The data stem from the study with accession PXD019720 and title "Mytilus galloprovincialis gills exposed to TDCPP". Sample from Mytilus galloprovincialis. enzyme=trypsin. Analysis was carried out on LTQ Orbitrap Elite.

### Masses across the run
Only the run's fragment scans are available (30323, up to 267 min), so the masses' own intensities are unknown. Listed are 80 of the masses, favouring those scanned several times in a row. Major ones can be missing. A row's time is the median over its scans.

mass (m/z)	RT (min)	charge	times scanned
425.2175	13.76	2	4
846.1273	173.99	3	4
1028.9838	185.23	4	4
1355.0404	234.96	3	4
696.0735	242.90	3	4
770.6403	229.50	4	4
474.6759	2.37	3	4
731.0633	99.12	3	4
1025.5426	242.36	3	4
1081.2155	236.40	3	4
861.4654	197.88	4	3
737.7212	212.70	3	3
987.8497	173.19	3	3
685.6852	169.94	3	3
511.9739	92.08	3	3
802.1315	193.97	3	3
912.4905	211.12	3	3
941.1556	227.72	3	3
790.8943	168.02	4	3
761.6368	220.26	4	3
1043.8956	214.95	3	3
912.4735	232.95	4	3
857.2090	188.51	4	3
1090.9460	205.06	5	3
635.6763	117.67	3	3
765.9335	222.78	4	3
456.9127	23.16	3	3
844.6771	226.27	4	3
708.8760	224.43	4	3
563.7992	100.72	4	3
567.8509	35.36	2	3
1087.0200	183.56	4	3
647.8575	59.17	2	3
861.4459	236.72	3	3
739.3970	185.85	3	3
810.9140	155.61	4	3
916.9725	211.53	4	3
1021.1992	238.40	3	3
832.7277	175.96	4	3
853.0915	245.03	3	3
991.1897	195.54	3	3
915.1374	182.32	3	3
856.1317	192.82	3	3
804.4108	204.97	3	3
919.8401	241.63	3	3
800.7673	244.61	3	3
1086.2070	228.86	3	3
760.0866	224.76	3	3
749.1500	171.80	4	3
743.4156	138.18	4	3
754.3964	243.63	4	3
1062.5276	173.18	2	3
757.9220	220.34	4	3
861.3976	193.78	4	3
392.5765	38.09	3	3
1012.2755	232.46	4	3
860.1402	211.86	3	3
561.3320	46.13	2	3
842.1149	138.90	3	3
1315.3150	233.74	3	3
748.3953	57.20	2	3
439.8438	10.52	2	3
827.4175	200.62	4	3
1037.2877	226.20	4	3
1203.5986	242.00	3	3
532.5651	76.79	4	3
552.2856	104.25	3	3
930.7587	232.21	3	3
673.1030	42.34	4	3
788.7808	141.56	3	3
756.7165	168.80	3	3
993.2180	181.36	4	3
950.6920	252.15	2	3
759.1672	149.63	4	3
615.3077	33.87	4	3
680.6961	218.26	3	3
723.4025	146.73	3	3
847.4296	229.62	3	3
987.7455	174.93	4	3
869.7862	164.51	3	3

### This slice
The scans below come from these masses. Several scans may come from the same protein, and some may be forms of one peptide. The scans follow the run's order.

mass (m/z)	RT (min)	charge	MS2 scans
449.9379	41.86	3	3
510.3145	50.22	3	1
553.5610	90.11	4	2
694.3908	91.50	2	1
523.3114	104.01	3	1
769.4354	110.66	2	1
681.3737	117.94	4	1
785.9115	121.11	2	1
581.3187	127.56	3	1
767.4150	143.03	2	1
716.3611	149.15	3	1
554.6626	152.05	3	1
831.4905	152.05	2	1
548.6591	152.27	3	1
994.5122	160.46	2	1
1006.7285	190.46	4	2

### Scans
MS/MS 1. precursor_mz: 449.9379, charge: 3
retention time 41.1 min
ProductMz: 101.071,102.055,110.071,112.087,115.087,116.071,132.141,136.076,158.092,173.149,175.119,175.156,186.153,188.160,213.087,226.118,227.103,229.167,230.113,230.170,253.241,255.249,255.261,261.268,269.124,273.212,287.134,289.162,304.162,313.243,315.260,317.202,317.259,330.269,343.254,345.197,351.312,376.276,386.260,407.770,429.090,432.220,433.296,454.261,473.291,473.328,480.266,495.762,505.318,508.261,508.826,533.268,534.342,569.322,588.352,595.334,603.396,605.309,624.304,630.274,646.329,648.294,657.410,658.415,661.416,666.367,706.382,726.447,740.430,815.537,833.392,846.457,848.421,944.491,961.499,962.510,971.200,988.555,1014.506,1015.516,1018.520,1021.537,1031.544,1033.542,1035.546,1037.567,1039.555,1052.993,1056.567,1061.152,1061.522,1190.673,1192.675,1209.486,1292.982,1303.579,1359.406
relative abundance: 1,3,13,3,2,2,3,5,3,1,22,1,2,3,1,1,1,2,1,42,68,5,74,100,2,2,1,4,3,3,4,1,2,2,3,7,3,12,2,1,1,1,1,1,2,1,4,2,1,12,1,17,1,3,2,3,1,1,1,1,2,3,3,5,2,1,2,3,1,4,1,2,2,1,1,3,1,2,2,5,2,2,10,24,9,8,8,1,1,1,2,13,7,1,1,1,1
Fragment annotation: 175.119 [y1 +R], 304.162 [y2 +E], 432.220 [y3 +Q], 533.268 [y4 +T], 648.294 [y5 +D], 343.254 [b1 +(tmt)-L], 815.537 [b3 +K(tmt)D], 158.092 [y1-NH3], 287.134 [y2-NH3], 315.260 [a1], 101.071 [imm. Q], 102.055 [imm. E], 112.087 [imm. R-NH3], 230.170 [cleaved tag]
Interpretation: (tmt)-LK(tmt)DTQER
Posterior probability: 0.90
Also possible: none in contention

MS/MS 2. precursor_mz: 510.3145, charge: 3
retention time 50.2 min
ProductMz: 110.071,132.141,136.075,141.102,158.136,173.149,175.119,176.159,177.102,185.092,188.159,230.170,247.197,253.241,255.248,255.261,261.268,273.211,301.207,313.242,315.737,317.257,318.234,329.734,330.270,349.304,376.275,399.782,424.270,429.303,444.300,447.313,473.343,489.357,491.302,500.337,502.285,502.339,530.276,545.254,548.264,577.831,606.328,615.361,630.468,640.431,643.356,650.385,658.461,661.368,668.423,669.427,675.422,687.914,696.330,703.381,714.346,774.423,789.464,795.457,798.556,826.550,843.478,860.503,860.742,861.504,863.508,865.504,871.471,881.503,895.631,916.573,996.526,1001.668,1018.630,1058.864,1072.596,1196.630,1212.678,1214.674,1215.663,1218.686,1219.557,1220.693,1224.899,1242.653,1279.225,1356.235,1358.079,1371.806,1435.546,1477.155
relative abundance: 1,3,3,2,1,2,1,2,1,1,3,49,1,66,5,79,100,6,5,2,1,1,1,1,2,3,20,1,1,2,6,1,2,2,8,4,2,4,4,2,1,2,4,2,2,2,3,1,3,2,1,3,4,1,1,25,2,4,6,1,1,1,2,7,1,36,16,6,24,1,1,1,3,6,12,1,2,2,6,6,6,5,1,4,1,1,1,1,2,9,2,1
Fragment annotation: 376.275 [y1 +K(tmt)], 491.302 [y2 +D], 606.328 [y3 +D], 703.381 [y4 +P], 774.423 [y5 +A], 871.471 [y6 +P], 301.207 [b1 +(tmt)-A], 658.461 [b2 +K(tmt)], 329.734 [b2 2+], 826.550 [b4 +PA], 273.211 [a1], 630.468 [a2], 798.556 [a4], 230.170 [cleaved tag]
Interpretation: (tmt)-AK(tmt)PAPDDK(tmt)
Posterior probability: 0.99
Also possible: none in contention

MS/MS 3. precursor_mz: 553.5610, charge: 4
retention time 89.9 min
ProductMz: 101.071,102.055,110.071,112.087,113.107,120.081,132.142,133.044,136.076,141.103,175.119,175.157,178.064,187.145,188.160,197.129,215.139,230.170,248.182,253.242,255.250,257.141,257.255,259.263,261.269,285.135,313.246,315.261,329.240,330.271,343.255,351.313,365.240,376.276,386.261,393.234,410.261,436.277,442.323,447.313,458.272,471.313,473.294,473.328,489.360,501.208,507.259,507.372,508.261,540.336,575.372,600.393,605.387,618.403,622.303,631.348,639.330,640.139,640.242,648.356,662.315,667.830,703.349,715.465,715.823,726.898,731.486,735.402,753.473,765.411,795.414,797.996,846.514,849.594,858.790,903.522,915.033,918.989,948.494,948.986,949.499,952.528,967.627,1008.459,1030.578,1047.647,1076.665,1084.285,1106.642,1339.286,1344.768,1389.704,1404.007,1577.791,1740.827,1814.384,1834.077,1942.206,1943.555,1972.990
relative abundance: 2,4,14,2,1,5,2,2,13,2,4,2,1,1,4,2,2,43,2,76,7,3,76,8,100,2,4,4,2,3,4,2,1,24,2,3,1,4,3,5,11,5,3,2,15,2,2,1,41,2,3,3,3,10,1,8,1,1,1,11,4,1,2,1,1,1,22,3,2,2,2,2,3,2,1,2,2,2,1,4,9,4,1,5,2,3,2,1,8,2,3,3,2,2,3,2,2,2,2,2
Fragment annotation: 376.276 [y1 +K(tmt)], 489.360 [y2 +I], 618.403 [y3 +E], 731.486 [y4 +L], 846.514 [y5 +D], 393.234 [b1 +(tmt)-Y], 508.261 [b2 +D], 622.303 [b3 +N], 1008.459 [b6 +RDD], 600.393 [y3-H2O], 365.240 [a1], 501.208 [int DNRD], 703.349 [int DDK(tmt)D], 102.055 [imm. E], 112.087 [imm. R-NH3], 136.076 [imm. Y], 230.170 [cleaved tag]
Interpretation: (tmt)-YDNRDDK(tmt)DLEIK(tmt)
Posterior probability: 0.99
Also possible: none in contention

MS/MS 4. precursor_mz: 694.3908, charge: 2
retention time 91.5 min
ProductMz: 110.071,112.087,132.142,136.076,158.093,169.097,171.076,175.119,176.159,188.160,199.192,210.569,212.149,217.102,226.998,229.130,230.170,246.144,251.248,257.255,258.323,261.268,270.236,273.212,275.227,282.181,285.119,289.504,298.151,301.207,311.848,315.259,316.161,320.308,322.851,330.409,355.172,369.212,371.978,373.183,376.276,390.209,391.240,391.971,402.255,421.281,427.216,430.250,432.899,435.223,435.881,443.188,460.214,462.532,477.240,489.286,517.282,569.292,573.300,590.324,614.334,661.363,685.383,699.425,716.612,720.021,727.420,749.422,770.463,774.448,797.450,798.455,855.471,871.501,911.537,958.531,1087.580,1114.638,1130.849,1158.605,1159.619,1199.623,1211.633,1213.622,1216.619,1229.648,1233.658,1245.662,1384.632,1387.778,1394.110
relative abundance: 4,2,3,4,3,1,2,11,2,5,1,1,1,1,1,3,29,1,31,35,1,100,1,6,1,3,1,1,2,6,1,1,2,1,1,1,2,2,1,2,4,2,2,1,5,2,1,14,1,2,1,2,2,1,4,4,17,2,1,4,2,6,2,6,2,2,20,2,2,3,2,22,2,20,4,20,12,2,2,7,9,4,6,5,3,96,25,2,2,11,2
Fragment annotation: 175.119 [y1 +R], 390.209 [y4 +GSA], 477.240 [y5 +S], 590.324 [y6 +L], 661.363 [y7 +A], 774.448 [y8 +L], 871.501 [y9 +P], 958.531 [y10 +S], 1087.580 [y11 +E], 301.207 [b1 +(tmt)-A], 430.250 [b2 +E], 517.282 [b3 +S], 614.334 [b4 +P], 727.420 [b5 +L], 798.455 [b6 +A], 911.537 [b7 +L], 158.093 [y1-NH3], 229.130 [y2-NH3], 316.161 [y3-NH3], 373.183 [y4-NH3], 460.214 [y5-NH3], 573.300 [y6-NH3], 273.212 [a1], 402.255 [a2], 489.286 [a3], 699.425 [a5], 770.463 [a6], 685.383 [prec-H2O 2+], 1387.778 [prec], 282.181 [int PLA], 369.212 [int SPLA], 427.216 [int ESPL], 112.087 [imm. R-NH3], 230.170 [cleaved tag]
Interpretation: (tmt)-AESPLALSGSAR
Posterior probability: 0.99
Also possible: none in contention

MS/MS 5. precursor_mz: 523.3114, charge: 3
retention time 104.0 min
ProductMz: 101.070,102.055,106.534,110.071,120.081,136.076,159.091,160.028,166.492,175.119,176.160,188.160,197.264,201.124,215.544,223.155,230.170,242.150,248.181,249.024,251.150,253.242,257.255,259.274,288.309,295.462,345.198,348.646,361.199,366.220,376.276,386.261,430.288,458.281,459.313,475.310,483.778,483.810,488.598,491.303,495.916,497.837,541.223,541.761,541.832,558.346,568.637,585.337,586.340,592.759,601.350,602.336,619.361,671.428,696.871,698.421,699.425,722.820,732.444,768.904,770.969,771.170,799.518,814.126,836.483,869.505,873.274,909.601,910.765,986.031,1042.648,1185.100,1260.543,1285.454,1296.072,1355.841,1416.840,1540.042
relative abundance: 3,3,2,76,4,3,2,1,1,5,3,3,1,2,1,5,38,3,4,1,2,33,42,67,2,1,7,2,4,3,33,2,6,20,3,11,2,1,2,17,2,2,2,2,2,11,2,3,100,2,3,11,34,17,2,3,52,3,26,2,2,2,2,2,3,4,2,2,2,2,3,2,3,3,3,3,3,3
Fragment annotation: 376.276 [y1 +K(tmt)], 491.303 [y2 +D], 619.361 [y3 +Q], 732.444 [y4 +L], 869.505 [y5 +H], 345.198 [b1 +(tmt)-D], 458.281 [b2 +L], 586.340 [b3 +Q], 699.425 [b4 +L], 836.483 [b5 +H], 601.350 [y3-H2O], 602.336 [y3-NH3], 430.288 [a2], 558.346 [a3], 671.428 [a4], 223.155 [int LH-CO], 242.150 [int LQ], 251.150 [int LH], 101.070 [imm. Q], 110.071 [imm. H], 230.170 [cleaved tag]
Interpretation: (tmt)-DLQLHLQDK(tmt)
Posterior probability: 0.99
Also possible: none in contention

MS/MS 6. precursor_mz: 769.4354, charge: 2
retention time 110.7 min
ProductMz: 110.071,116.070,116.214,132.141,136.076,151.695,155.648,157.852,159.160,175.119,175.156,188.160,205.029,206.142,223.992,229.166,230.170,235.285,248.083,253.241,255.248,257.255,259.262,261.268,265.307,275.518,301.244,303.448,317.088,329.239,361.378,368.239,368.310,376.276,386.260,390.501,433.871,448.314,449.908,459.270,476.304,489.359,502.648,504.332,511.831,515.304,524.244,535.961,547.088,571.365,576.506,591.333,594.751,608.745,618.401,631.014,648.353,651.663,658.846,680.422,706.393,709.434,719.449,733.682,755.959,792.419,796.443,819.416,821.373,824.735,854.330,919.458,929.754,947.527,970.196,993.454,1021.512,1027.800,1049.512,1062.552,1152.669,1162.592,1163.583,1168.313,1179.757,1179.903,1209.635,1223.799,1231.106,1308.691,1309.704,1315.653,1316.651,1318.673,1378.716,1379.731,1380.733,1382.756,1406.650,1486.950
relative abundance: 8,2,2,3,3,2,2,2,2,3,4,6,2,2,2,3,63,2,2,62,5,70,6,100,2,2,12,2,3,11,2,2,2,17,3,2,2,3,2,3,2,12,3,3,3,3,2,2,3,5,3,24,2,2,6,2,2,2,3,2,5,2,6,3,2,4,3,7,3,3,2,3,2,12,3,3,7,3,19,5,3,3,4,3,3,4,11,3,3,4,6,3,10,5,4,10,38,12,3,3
Fragment annotation: 376.276 [y1 +K(tmt)], 489.359 [y2 +I], 618.401 [y3 +E], 719.449 [y4 +T], 947.527 [y7 +GGN], 1062.552 [y8 +N(deam)], 1209.635 [y9 +F], 329.239 [b1 +(tmt)-V], 476.304 [b2 +F], 591.333 [b3 +N(deam)], 648.353 [b4 +G], 819.416 [b6 +GN], 1049.512 [b8 +TE], 1162.592 [b9 +I], 301.244 [a1], 448.314 [a2], 1021.512 [a8], 230.170 [cleaved tag]
Interpretation: (tmt)-VFN(deam)GGNTEIK(tmt)
Posterior probability: 0.99
Also possible: none in contention

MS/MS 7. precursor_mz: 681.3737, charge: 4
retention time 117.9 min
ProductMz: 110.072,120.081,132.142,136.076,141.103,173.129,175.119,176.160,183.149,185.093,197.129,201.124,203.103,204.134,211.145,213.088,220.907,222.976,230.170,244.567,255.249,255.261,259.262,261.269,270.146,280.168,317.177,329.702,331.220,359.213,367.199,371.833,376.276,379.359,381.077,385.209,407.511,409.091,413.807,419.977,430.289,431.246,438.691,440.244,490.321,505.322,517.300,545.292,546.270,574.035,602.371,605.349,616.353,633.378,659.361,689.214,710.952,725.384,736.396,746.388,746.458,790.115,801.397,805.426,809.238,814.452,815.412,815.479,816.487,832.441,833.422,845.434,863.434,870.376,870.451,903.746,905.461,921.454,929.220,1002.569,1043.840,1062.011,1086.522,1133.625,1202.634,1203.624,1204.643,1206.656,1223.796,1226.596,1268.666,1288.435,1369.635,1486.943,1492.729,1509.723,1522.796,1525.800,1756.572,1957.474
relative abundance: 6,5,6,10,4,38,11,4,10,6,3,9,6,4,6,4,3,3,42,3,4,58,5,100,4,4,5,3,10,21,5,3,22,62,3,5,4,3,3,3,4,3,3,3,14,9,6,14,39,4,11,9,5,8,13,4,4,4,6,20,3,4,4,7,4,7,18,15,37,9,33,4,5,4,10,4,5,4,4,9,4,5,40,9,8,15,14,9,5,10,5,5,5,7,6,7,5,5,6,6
Fragment annotation: 376.276 [y1 +K(tmt)], 505.322 [y2 +E], 633.378 [y3 +Q], 746.458 [y4 +L], 1203.624 [y18 2+], 431.246 [b2 +(tmt)-SN], 546.270 [b3 +D], 659.361 [b4 +L], 746.388 [b5 +S], 833.422 [b6 +S], 616.353 [y3-NH3], 815.412 [b6-H2O], 805.426 [a6], 230.170 [cleaved tag]
Interpretation: (tmt)-SNDLSSPLSTSDK(tmt)DALQEK(tmt)
Posterior probability: 0.99
Also possible: none in contention

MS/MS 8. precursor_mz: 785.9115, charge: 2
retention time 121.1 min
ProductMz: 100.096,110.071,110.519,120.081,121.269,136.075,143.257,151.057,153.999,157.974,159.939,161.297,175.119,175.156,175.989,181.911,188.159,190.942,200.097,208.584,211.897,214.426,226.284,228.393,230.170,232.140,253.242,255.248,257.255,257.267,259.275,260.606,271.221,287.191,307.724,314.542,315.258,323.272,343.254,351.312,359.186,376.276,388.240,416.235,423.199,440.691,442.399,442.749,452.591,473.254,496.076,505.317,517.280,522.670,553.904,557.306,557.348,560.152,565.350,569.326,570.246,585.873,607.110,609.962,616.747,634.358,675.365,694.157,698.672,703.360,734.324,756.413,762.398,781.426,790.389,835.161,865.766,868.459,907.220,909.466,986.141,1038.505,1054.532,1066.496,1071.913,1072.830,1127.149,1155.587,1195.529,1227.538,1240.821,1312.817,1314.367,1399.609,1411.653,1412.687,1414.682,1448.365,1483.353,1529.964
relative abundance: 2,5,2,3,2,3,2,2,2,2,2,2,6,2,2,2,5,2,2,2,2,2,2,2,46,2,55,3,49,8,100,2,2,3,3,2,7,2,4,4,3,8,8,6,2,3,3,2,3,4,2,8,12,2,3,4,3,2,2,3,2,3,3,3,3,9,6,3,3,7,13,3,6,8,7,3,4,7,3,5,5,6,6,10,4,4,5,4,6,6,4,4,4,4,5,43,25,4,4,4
Fragment annotation: 376.276 [y1 +K(tmt)], 505.317 [y2 +E], 634.358 [y3 +E], 781.426 [y4 +F], 868.459 [y5 +S], 1054.532 [y6 +W], 1155.587 [y7 +T], 287.191 [b1 +(tmt)-G], 416.235 [b2 +E], 517.280 [b3 +T], 703.360 [b4 +W], 790.389 [b5 +S], 1066.496 [b7 +FE], 1195.529 [b8 +E], 388.240 [a2], 675.365 [a4], 762.398 [a5], 1038.505 [a7], 120.081 [imm. F], 230.170 [cleaved tag]
Interpretation: (tmt)-GETWSFEEK(tmt)
Posterior probability: 0.99
Also possible: none in contention

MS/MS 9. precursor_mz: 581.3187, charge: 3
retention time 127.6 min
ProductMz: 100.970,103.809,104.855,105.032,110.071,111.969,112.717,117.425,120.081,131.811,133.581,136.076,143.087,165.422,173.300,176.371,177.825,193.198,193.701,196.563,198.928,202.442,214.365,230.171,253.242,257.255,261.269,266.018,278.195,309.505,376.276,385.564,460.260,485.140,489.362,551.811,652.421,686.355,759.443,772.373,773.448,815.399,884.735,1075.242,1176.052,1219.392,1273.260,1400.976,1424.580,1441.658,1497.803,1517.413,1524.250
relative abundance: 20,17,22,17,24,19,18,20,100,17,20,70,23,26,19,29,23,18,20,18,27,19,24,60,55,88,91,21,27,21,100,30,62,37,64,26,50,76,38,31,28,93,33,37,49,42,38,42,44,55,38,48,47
Fragment annotation: 376.276 [y1 +K(tmt)], 489.362 [y2 +I], 652.421 [y3 +Y], 460.260 [b2 +(tmt)-ET], 686.355 [b4 +PE], 815.399 [b5 +E], 120.081 [imm. F], 136.076 [imm. Y], 230.171 [cleaved tag]
Interpretation: (tmt)-ETPEEFQYIK(tmt)
Posterior probability: 0.99
Also possible: none in contention

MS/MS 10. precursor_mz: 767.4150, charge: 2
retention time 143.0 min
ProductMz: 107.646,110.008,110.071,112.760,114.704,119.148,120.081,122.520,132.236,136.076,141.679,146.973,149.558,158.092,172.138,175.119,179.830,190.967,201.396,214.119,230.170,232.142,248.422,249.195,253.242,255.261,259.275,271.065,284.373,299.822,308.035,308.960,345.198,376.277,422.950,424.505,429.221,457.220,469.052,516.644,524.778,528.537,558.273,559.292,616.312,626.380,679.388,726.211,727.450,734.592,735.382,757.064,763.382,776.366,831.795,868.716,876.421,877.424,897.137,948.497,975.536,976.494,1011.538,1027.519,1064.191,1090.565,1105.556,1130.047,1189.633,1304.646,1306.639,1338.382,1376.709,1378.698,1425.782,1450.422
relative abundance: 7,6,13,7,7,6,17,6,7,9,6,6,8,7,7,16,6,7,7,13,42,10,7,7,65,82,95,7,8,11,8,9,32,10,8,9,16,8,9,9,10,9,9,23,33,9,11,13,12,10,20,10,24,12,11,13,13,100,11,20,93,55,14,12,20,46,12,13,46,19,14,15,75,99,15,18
Fragment annotation: 175.119 [y1 +R], 232.142 [y2 +G], 975.536 [y9], 1090.565 [y10 +D], 1189.633 [y11 +V], 345.198 [b1 +(tmt)-D], 559.292 [b3 +VD], 616.312 [b4 +G], 763.382 [b5 +F], 877.424 [b6 +N], 976.494 [b7 +V], 158.092 [y1-NH3], 735.382 [a5], 948.497 [a7], 120.081 [imm. F], 230.170 [cleaved tag]
Interpretation: (tmt)-DVDGFNVINVGR
Posterior probability: 0.99
Also possible: none in contention

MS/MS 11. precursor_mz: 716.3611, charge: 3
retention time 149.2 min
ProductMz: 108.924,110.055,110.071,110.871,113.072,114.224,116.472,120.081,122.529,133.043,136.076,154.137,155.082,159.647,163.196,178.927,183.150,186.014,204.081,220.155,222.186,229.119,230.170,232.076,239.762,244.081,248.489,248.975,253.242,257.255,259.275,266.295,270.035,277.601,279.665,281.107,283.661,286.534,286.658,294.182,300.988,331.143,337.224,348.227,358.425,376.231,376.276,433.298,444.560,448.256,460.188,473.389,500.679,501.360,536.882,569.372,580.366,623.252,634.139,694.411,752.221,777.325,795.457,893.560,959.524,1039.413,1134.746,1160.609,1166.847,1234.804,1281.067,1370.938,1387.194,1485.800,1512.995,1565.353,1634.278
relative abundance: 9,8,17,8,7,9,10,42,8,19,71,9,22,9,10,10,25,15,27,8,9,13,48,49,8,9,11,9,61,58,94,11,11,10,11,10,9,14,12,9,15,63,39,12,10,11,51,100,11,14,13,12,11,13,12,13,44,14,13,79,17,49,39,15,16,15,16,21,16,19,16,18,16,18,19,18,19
Fragment annotation: 376.276 [y1 +K(tmt)], 433.298 [y2 +G], 580.366 [y3 +F], 694.411 [y4 +N], 795.457 [y5 +T], 1160.609 [y8 +TTY], 232.076 [b2 +C(cam)A], 331.143 [b3 +V], 460.188 [b4 +E], 623.252 [b5 +Y], 777.325 [b7 +PG], 133.043 [a1], 204.081 [a2], 120.081 [imm. F], 136.076 [imm. Y], 230.170 [cleaved tag]
Interpretation: C(cam)AVEYPGPITTYTNFGK(tmt)
Posterior probability: 0.99
Also possible: none in contention

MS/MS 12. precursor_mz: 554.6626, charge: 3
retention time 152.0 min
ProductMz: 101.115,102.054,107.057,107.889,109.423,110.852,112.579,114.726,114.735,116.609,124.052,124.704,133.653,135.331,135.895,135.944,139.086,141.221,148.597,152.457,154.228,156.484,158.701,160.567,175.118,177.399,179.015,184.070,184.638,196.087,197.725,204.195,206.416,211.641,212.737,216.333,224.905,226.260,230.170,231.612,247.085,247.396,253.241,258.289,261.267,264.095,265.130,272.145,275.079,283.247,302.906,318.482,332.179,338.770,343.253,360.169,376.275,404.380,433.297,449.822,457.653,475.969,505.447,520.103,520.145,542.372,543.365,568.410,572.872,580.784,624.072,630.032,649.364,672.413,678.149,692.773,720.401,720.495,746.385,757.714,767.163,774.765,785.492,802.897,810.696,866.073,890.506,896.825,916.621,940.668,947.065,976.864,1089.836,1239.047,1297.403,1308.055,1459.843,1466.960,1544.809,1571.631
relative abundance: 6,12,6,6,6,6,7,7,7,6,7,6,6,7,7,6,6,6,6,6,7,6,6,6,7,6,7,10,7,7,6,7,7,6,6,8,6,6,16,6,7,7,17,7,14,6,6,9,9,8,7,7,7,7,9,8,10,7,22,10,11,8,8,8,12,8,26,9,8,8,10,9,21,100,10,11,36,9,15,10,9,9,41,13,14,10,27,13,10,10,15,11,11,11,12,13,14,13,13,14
Fragment annotation: 376.275 [y1 +K(tmt)], 433.297 [y2 +G], 649.364 [y4 +SE], 343.253 [b1 +(tmt)-I], 543.365 [b3 +TV], 672.413 [b4 +E], 785.492 [b5 +L], 746.385 [y5-H2O], 102.054 [imm. E], 230.170 [cleaved tag]
Interpretation: (tmt)-ITVELLDSEGK(tmt)
Posterior probability: 0.99
Also possible: none in contention

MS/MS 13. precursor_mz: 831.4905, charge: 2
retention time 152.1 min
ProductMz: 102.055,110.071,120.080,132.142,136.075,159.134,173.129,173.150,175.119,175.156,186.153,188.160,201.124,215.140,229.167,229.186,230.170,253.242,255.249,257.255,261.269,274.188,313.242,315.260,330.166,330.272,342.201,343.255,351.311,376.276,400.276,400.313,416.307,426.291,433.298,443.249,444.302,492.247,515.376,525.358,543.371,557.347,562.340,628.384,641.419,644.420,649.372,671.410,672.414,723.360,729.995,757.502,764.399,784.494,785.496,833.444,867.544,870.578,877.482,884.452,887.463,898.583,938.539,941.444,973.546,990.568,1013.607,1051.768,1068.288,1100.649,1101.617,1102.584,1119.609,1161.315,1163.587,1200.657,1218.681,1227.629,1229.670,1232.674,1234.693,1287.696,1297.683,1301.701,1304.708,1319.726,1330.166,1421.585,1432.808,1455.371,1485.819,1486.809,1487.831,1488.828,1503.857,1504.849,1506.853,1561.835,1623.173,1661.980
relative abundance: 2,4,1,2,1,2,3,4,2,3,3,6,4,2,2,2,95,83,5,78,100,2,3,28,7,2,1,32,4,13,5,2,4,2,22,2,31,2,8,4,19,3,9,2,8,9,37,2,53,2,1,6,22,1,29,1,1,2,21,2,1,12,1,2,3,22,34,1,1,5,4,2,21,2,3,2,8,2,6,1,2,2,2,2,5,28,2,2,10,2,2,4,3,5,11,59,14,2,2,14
The same neutral mass as scan 12, in a different charge state and at about the same time. Recurring here: that scan's b1, b3, b4, b5, y1, y2 and y4.
Fragment annotation: 376.276 [y1 +K(tmt)], 433.298 [y2 +G], 562.340 [y3 +E], 649.372 [y4 +S], 764.399 [y5 +D], 877.482 [y6 +L], 990.568 [y7 +L], 1119.609 [y8 +E], 1218.681 [y9 +V], 1319.726 [y10 +T], 343.255 [b1 +(tmt)-I], 444.302 [b2 +T], 543.371 [b3 +V], 672.414 [b4 +E], 785.496 [b5 +L], 898.583 [b6 +L], 1013.607 [b7 +D], 1100.649 [b8 +S], 973.546 [y7-NH3], 1102.584 [y8-NH3], 1200.657 [y9-H2O], 426.291 [b2-H2O], 525.358 [b3-H2O], 315.260 [a1], 416.307 [a2], 515.376 [a3], 644.420 [a4], 757.502 [a5], 1661.980 [prec], 173.129 [int TV-CO], 201.124 [int TV], 330.166 [int TVE], 342.201 [int VEL], 443.249 [int TVEL], 102.055 [imm. E], 230.170 [cleaved tag]
Interpretation: (tmt)-ITVELLDSEGK(tmt)
Posterior probability: 0.99
Also possible: none in contention

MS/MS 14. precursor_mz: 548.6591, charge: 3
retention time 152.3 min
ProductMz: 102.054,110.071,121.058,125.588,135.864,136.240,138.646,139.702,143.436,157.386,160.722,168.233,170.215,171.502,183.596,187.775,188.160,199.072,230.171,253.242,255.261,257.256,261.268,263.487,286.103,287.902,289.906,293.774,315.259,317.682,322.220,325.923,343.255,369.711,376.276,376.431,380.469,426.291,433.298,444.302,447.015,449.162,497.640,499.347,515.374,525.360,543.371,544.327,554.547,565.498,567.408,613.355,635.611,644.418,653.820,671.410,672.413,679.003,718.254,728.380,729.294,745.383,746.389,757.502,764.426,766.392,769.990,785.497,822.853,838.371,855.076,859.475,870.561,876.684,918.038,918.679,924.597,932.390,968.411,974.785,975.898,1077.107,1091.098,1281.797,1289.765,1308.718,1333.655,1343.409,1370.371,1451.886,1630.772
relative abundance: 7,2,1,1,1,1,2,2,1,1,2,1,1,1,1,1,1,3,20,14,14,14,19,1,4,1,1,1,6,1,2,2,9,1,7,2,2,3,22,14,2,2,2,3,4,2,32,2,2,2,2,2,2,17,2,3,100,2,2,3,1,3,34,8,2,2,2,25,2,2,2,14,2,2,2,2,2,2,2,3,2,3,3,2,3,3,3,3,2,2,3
Against scan 12, this peptide measures about 18.01 Da lighter. Recurring here: that scan's b1, b3, b4, b5, y1 and y2.
Fragment annotation: 376.276 [y1 +K(tmt)], 433.298 [y2 +G], 746.389 [y5 +DS(-h2o)E], 859.475 [y6 +L], 343.255 [b1 +(tmt)-I], 444.302 [b2 +T], 543.371 [b3 +V], 672.413 [b4 +E], 785.497 [b5 +L], 544.327 [y3-H2O], 613.355 [y4-H2O], 728.380 [y5-H2O], 426.291 [b2-H2O], 525.360 [b3-H2O], 315.259 [a1], 515.374 [a3], 644.418 [a4], 757.502 [a5], 199.072 [int S(-h2o)E], 102.054 [imm. E], 230.171 [cleaved tag]
Interpretation: (tmt)-ITVELLDS(-h2o)EGK(tmt)
Posterior probability: 0.80
Also possible: (tmt)-ITVELLDSE(-h2o)GK(tmt), probability 0.05
The site of the modification is ambiguous.

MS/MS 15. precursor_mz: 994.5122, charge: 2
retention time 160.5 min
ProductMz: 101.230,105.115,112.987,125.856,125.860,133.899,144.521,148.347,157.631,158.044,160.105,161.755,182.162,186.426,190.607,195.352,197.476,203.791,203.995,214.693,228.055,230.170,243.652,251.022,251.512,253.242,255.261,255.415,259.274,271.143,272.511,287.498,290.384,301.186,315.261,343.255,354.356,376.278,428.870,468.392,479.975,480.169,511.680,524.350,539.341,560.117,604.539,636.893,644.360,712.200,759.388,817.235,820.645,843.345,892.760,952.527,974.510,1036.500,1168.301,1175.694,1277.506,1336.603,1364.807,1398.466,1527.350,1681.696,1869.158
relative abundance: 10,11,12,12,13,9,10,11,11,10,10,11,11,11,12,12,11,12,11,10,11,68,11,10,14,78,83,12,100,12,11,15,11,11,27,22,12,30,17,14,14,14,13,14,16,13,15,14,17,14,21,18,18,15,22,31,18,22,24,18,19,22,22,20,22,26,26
Fragment annotation: 376.278 [y1 +K(tmt)], 539.341 [y2 +Y], 952.527 [y6], 343.255 [b1 +(tmt)-L], 644.360 [b3 +WD], 759.388 [b4 +D], 1036.500 [b6 +NY], 1336.603 [b9 +GEN], 315.261 [a1], 230.170 [cleaved tag]
Interpretation: (tmt)-LWDDNYGENLYK(tmt)
Posterior probability: 0.90
Also possible: none in contention

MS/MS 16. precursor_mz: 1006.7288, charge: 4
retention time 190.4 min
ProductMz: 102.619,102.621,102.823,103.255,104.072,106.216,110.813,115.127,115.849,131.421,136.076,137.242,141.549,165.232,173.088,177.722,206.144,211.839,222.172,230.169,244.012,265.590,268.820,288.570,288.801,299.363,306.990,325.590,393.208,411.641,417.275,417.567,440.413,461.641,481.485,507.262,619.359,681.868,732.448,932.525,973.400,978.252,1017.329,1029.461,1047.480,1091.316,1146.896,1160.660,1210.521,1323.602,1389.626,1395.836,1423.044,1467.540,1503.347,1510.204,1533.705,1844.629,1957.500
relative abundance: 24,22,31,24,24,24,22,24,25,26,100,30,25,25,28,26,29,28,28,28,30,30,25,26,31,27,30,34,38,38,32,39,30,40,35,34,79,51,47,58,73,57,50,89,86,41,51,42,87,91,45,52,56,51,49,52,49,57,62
Fragment annotation: 619.359 [y3 +QDK(tmt)], 732.448 [y4 +L], 932.525 [y6 +AE], 1047.480 [b9], 1210.521 [b10 +Y], 1323.602 [b11 +L], 1029.461 [b9-H2O], 136.076 [imm. Y], 230.169 [cleaved tag]
Interpretation: (tmt)-SPATGSDDSYLFC(cam)NVPEHHDLEDYIAELQDK(tmt)
Posterior probability: 0.60
Also possible: none in contention

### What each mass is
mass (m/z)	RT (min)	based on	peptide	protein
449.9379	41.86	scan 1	(tmt)-LK(tmt)DTQER	Centriolin (A0A8B6DEI8)
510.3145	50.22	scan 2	(tmt)-AK(tmt)PAPDDK(tmt)	Interleukin enhancer-binding factor 2 (A0A8B6HEK0)
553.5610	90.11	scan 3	(tmt)-YDNRDDK(tmt)DLEIK(tmt)	SCO-spondin (A0A8B6DPQ0)
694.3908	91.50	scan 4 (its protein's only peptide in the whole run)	(tmt)-AESPLALSGSAR	Myticin C (A7DWX0) (rests on one peptide)
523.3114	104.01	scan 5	(tmt)-DLQLHLQDK(tmt)	Centriolin (A0A8B6DEI8)
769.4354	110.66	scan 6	(tmt)-VFN(deam)GGNTEIK(tmt)	SCP domain-containing protein (A0A8B6ETA0)
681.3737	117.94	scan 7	(tmt)-SNDLSSPLSTSDK(tmt)DALQEK(tmt)	SCO-spondin (A0A8B6DPQ0)
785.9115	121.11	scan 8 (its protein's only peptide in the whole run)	(tmt)-GETWSFEEK(tmt)	Peptidyl-prolyl cis-trans isomerase-like 6 (A0A8B6E5K7) (rests on one peptide)
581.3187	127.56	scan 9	(tmt)-ETPEEFQYIK(tmt)	SCO-spondin (A0A8B6DPQ0)
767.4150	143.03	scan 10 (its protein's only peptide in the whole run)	(tmt)-DVDGFNVINVGR	methenyltetrahydrofolate cyclohydrolase (A0A8B6ES68) (rests on one peptide)
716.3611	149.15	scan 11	C(cam)AVEYPGPITTYTNFGK(tmt)	SCP domain-containing protein (A0A8B6ETA0)
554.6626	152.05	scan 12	(tmt)-ITVELLDSEGK(tmt)	SCO-spondin (A0A8B6DPQ0)
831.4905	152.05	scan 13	(tmt)-ITVELLDSEGK(tmt)	SCO-spondin (A0A8B6DPQ0)
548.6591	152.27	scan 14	(tmt)-ITVELLDS(-h2o)EGK(tmt) (site uncertain)	SCO-spondin (A0A8B6DPQ0)
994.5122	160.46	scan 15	(tmt)-LWDDNYGENLYK(tmt)	SCP domain-containing protein (A0A8B6ETA0)
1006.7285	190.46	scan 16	(tmt)-SPATGSDDSYLFC(cam)NVPEHHDLEDYIAELQDK(tmt) (uncertain)	Centriolin (A0A8B6DEI8), if the peptide is right

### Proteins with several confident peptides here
- Scans 1 and 5: 2 peptides of Centriolin (MGAL_10B019106, A0A8B6DEI8). These scans cover residues 840-848 and 919-925 of its 2635 residues. Scan 16 may belong here too.
- Scans 3, 7, 9, 12, 13 and 14: 4 peptides of SCO-spondin (MGAL_10B040589, A0A8B6DPQ0). These scans cover residues 2124-2142, 2692-2701, 3646-3657 and 3713-3723 of its 4032 residues.
- Scans 6, 11 and 15: 3 peptides of SCP domain-containing protein (MGAL_10B089594, A0A8B6ETA0). These scans cover residues 79-90, 273-282 and 407-423 of its 494 residues.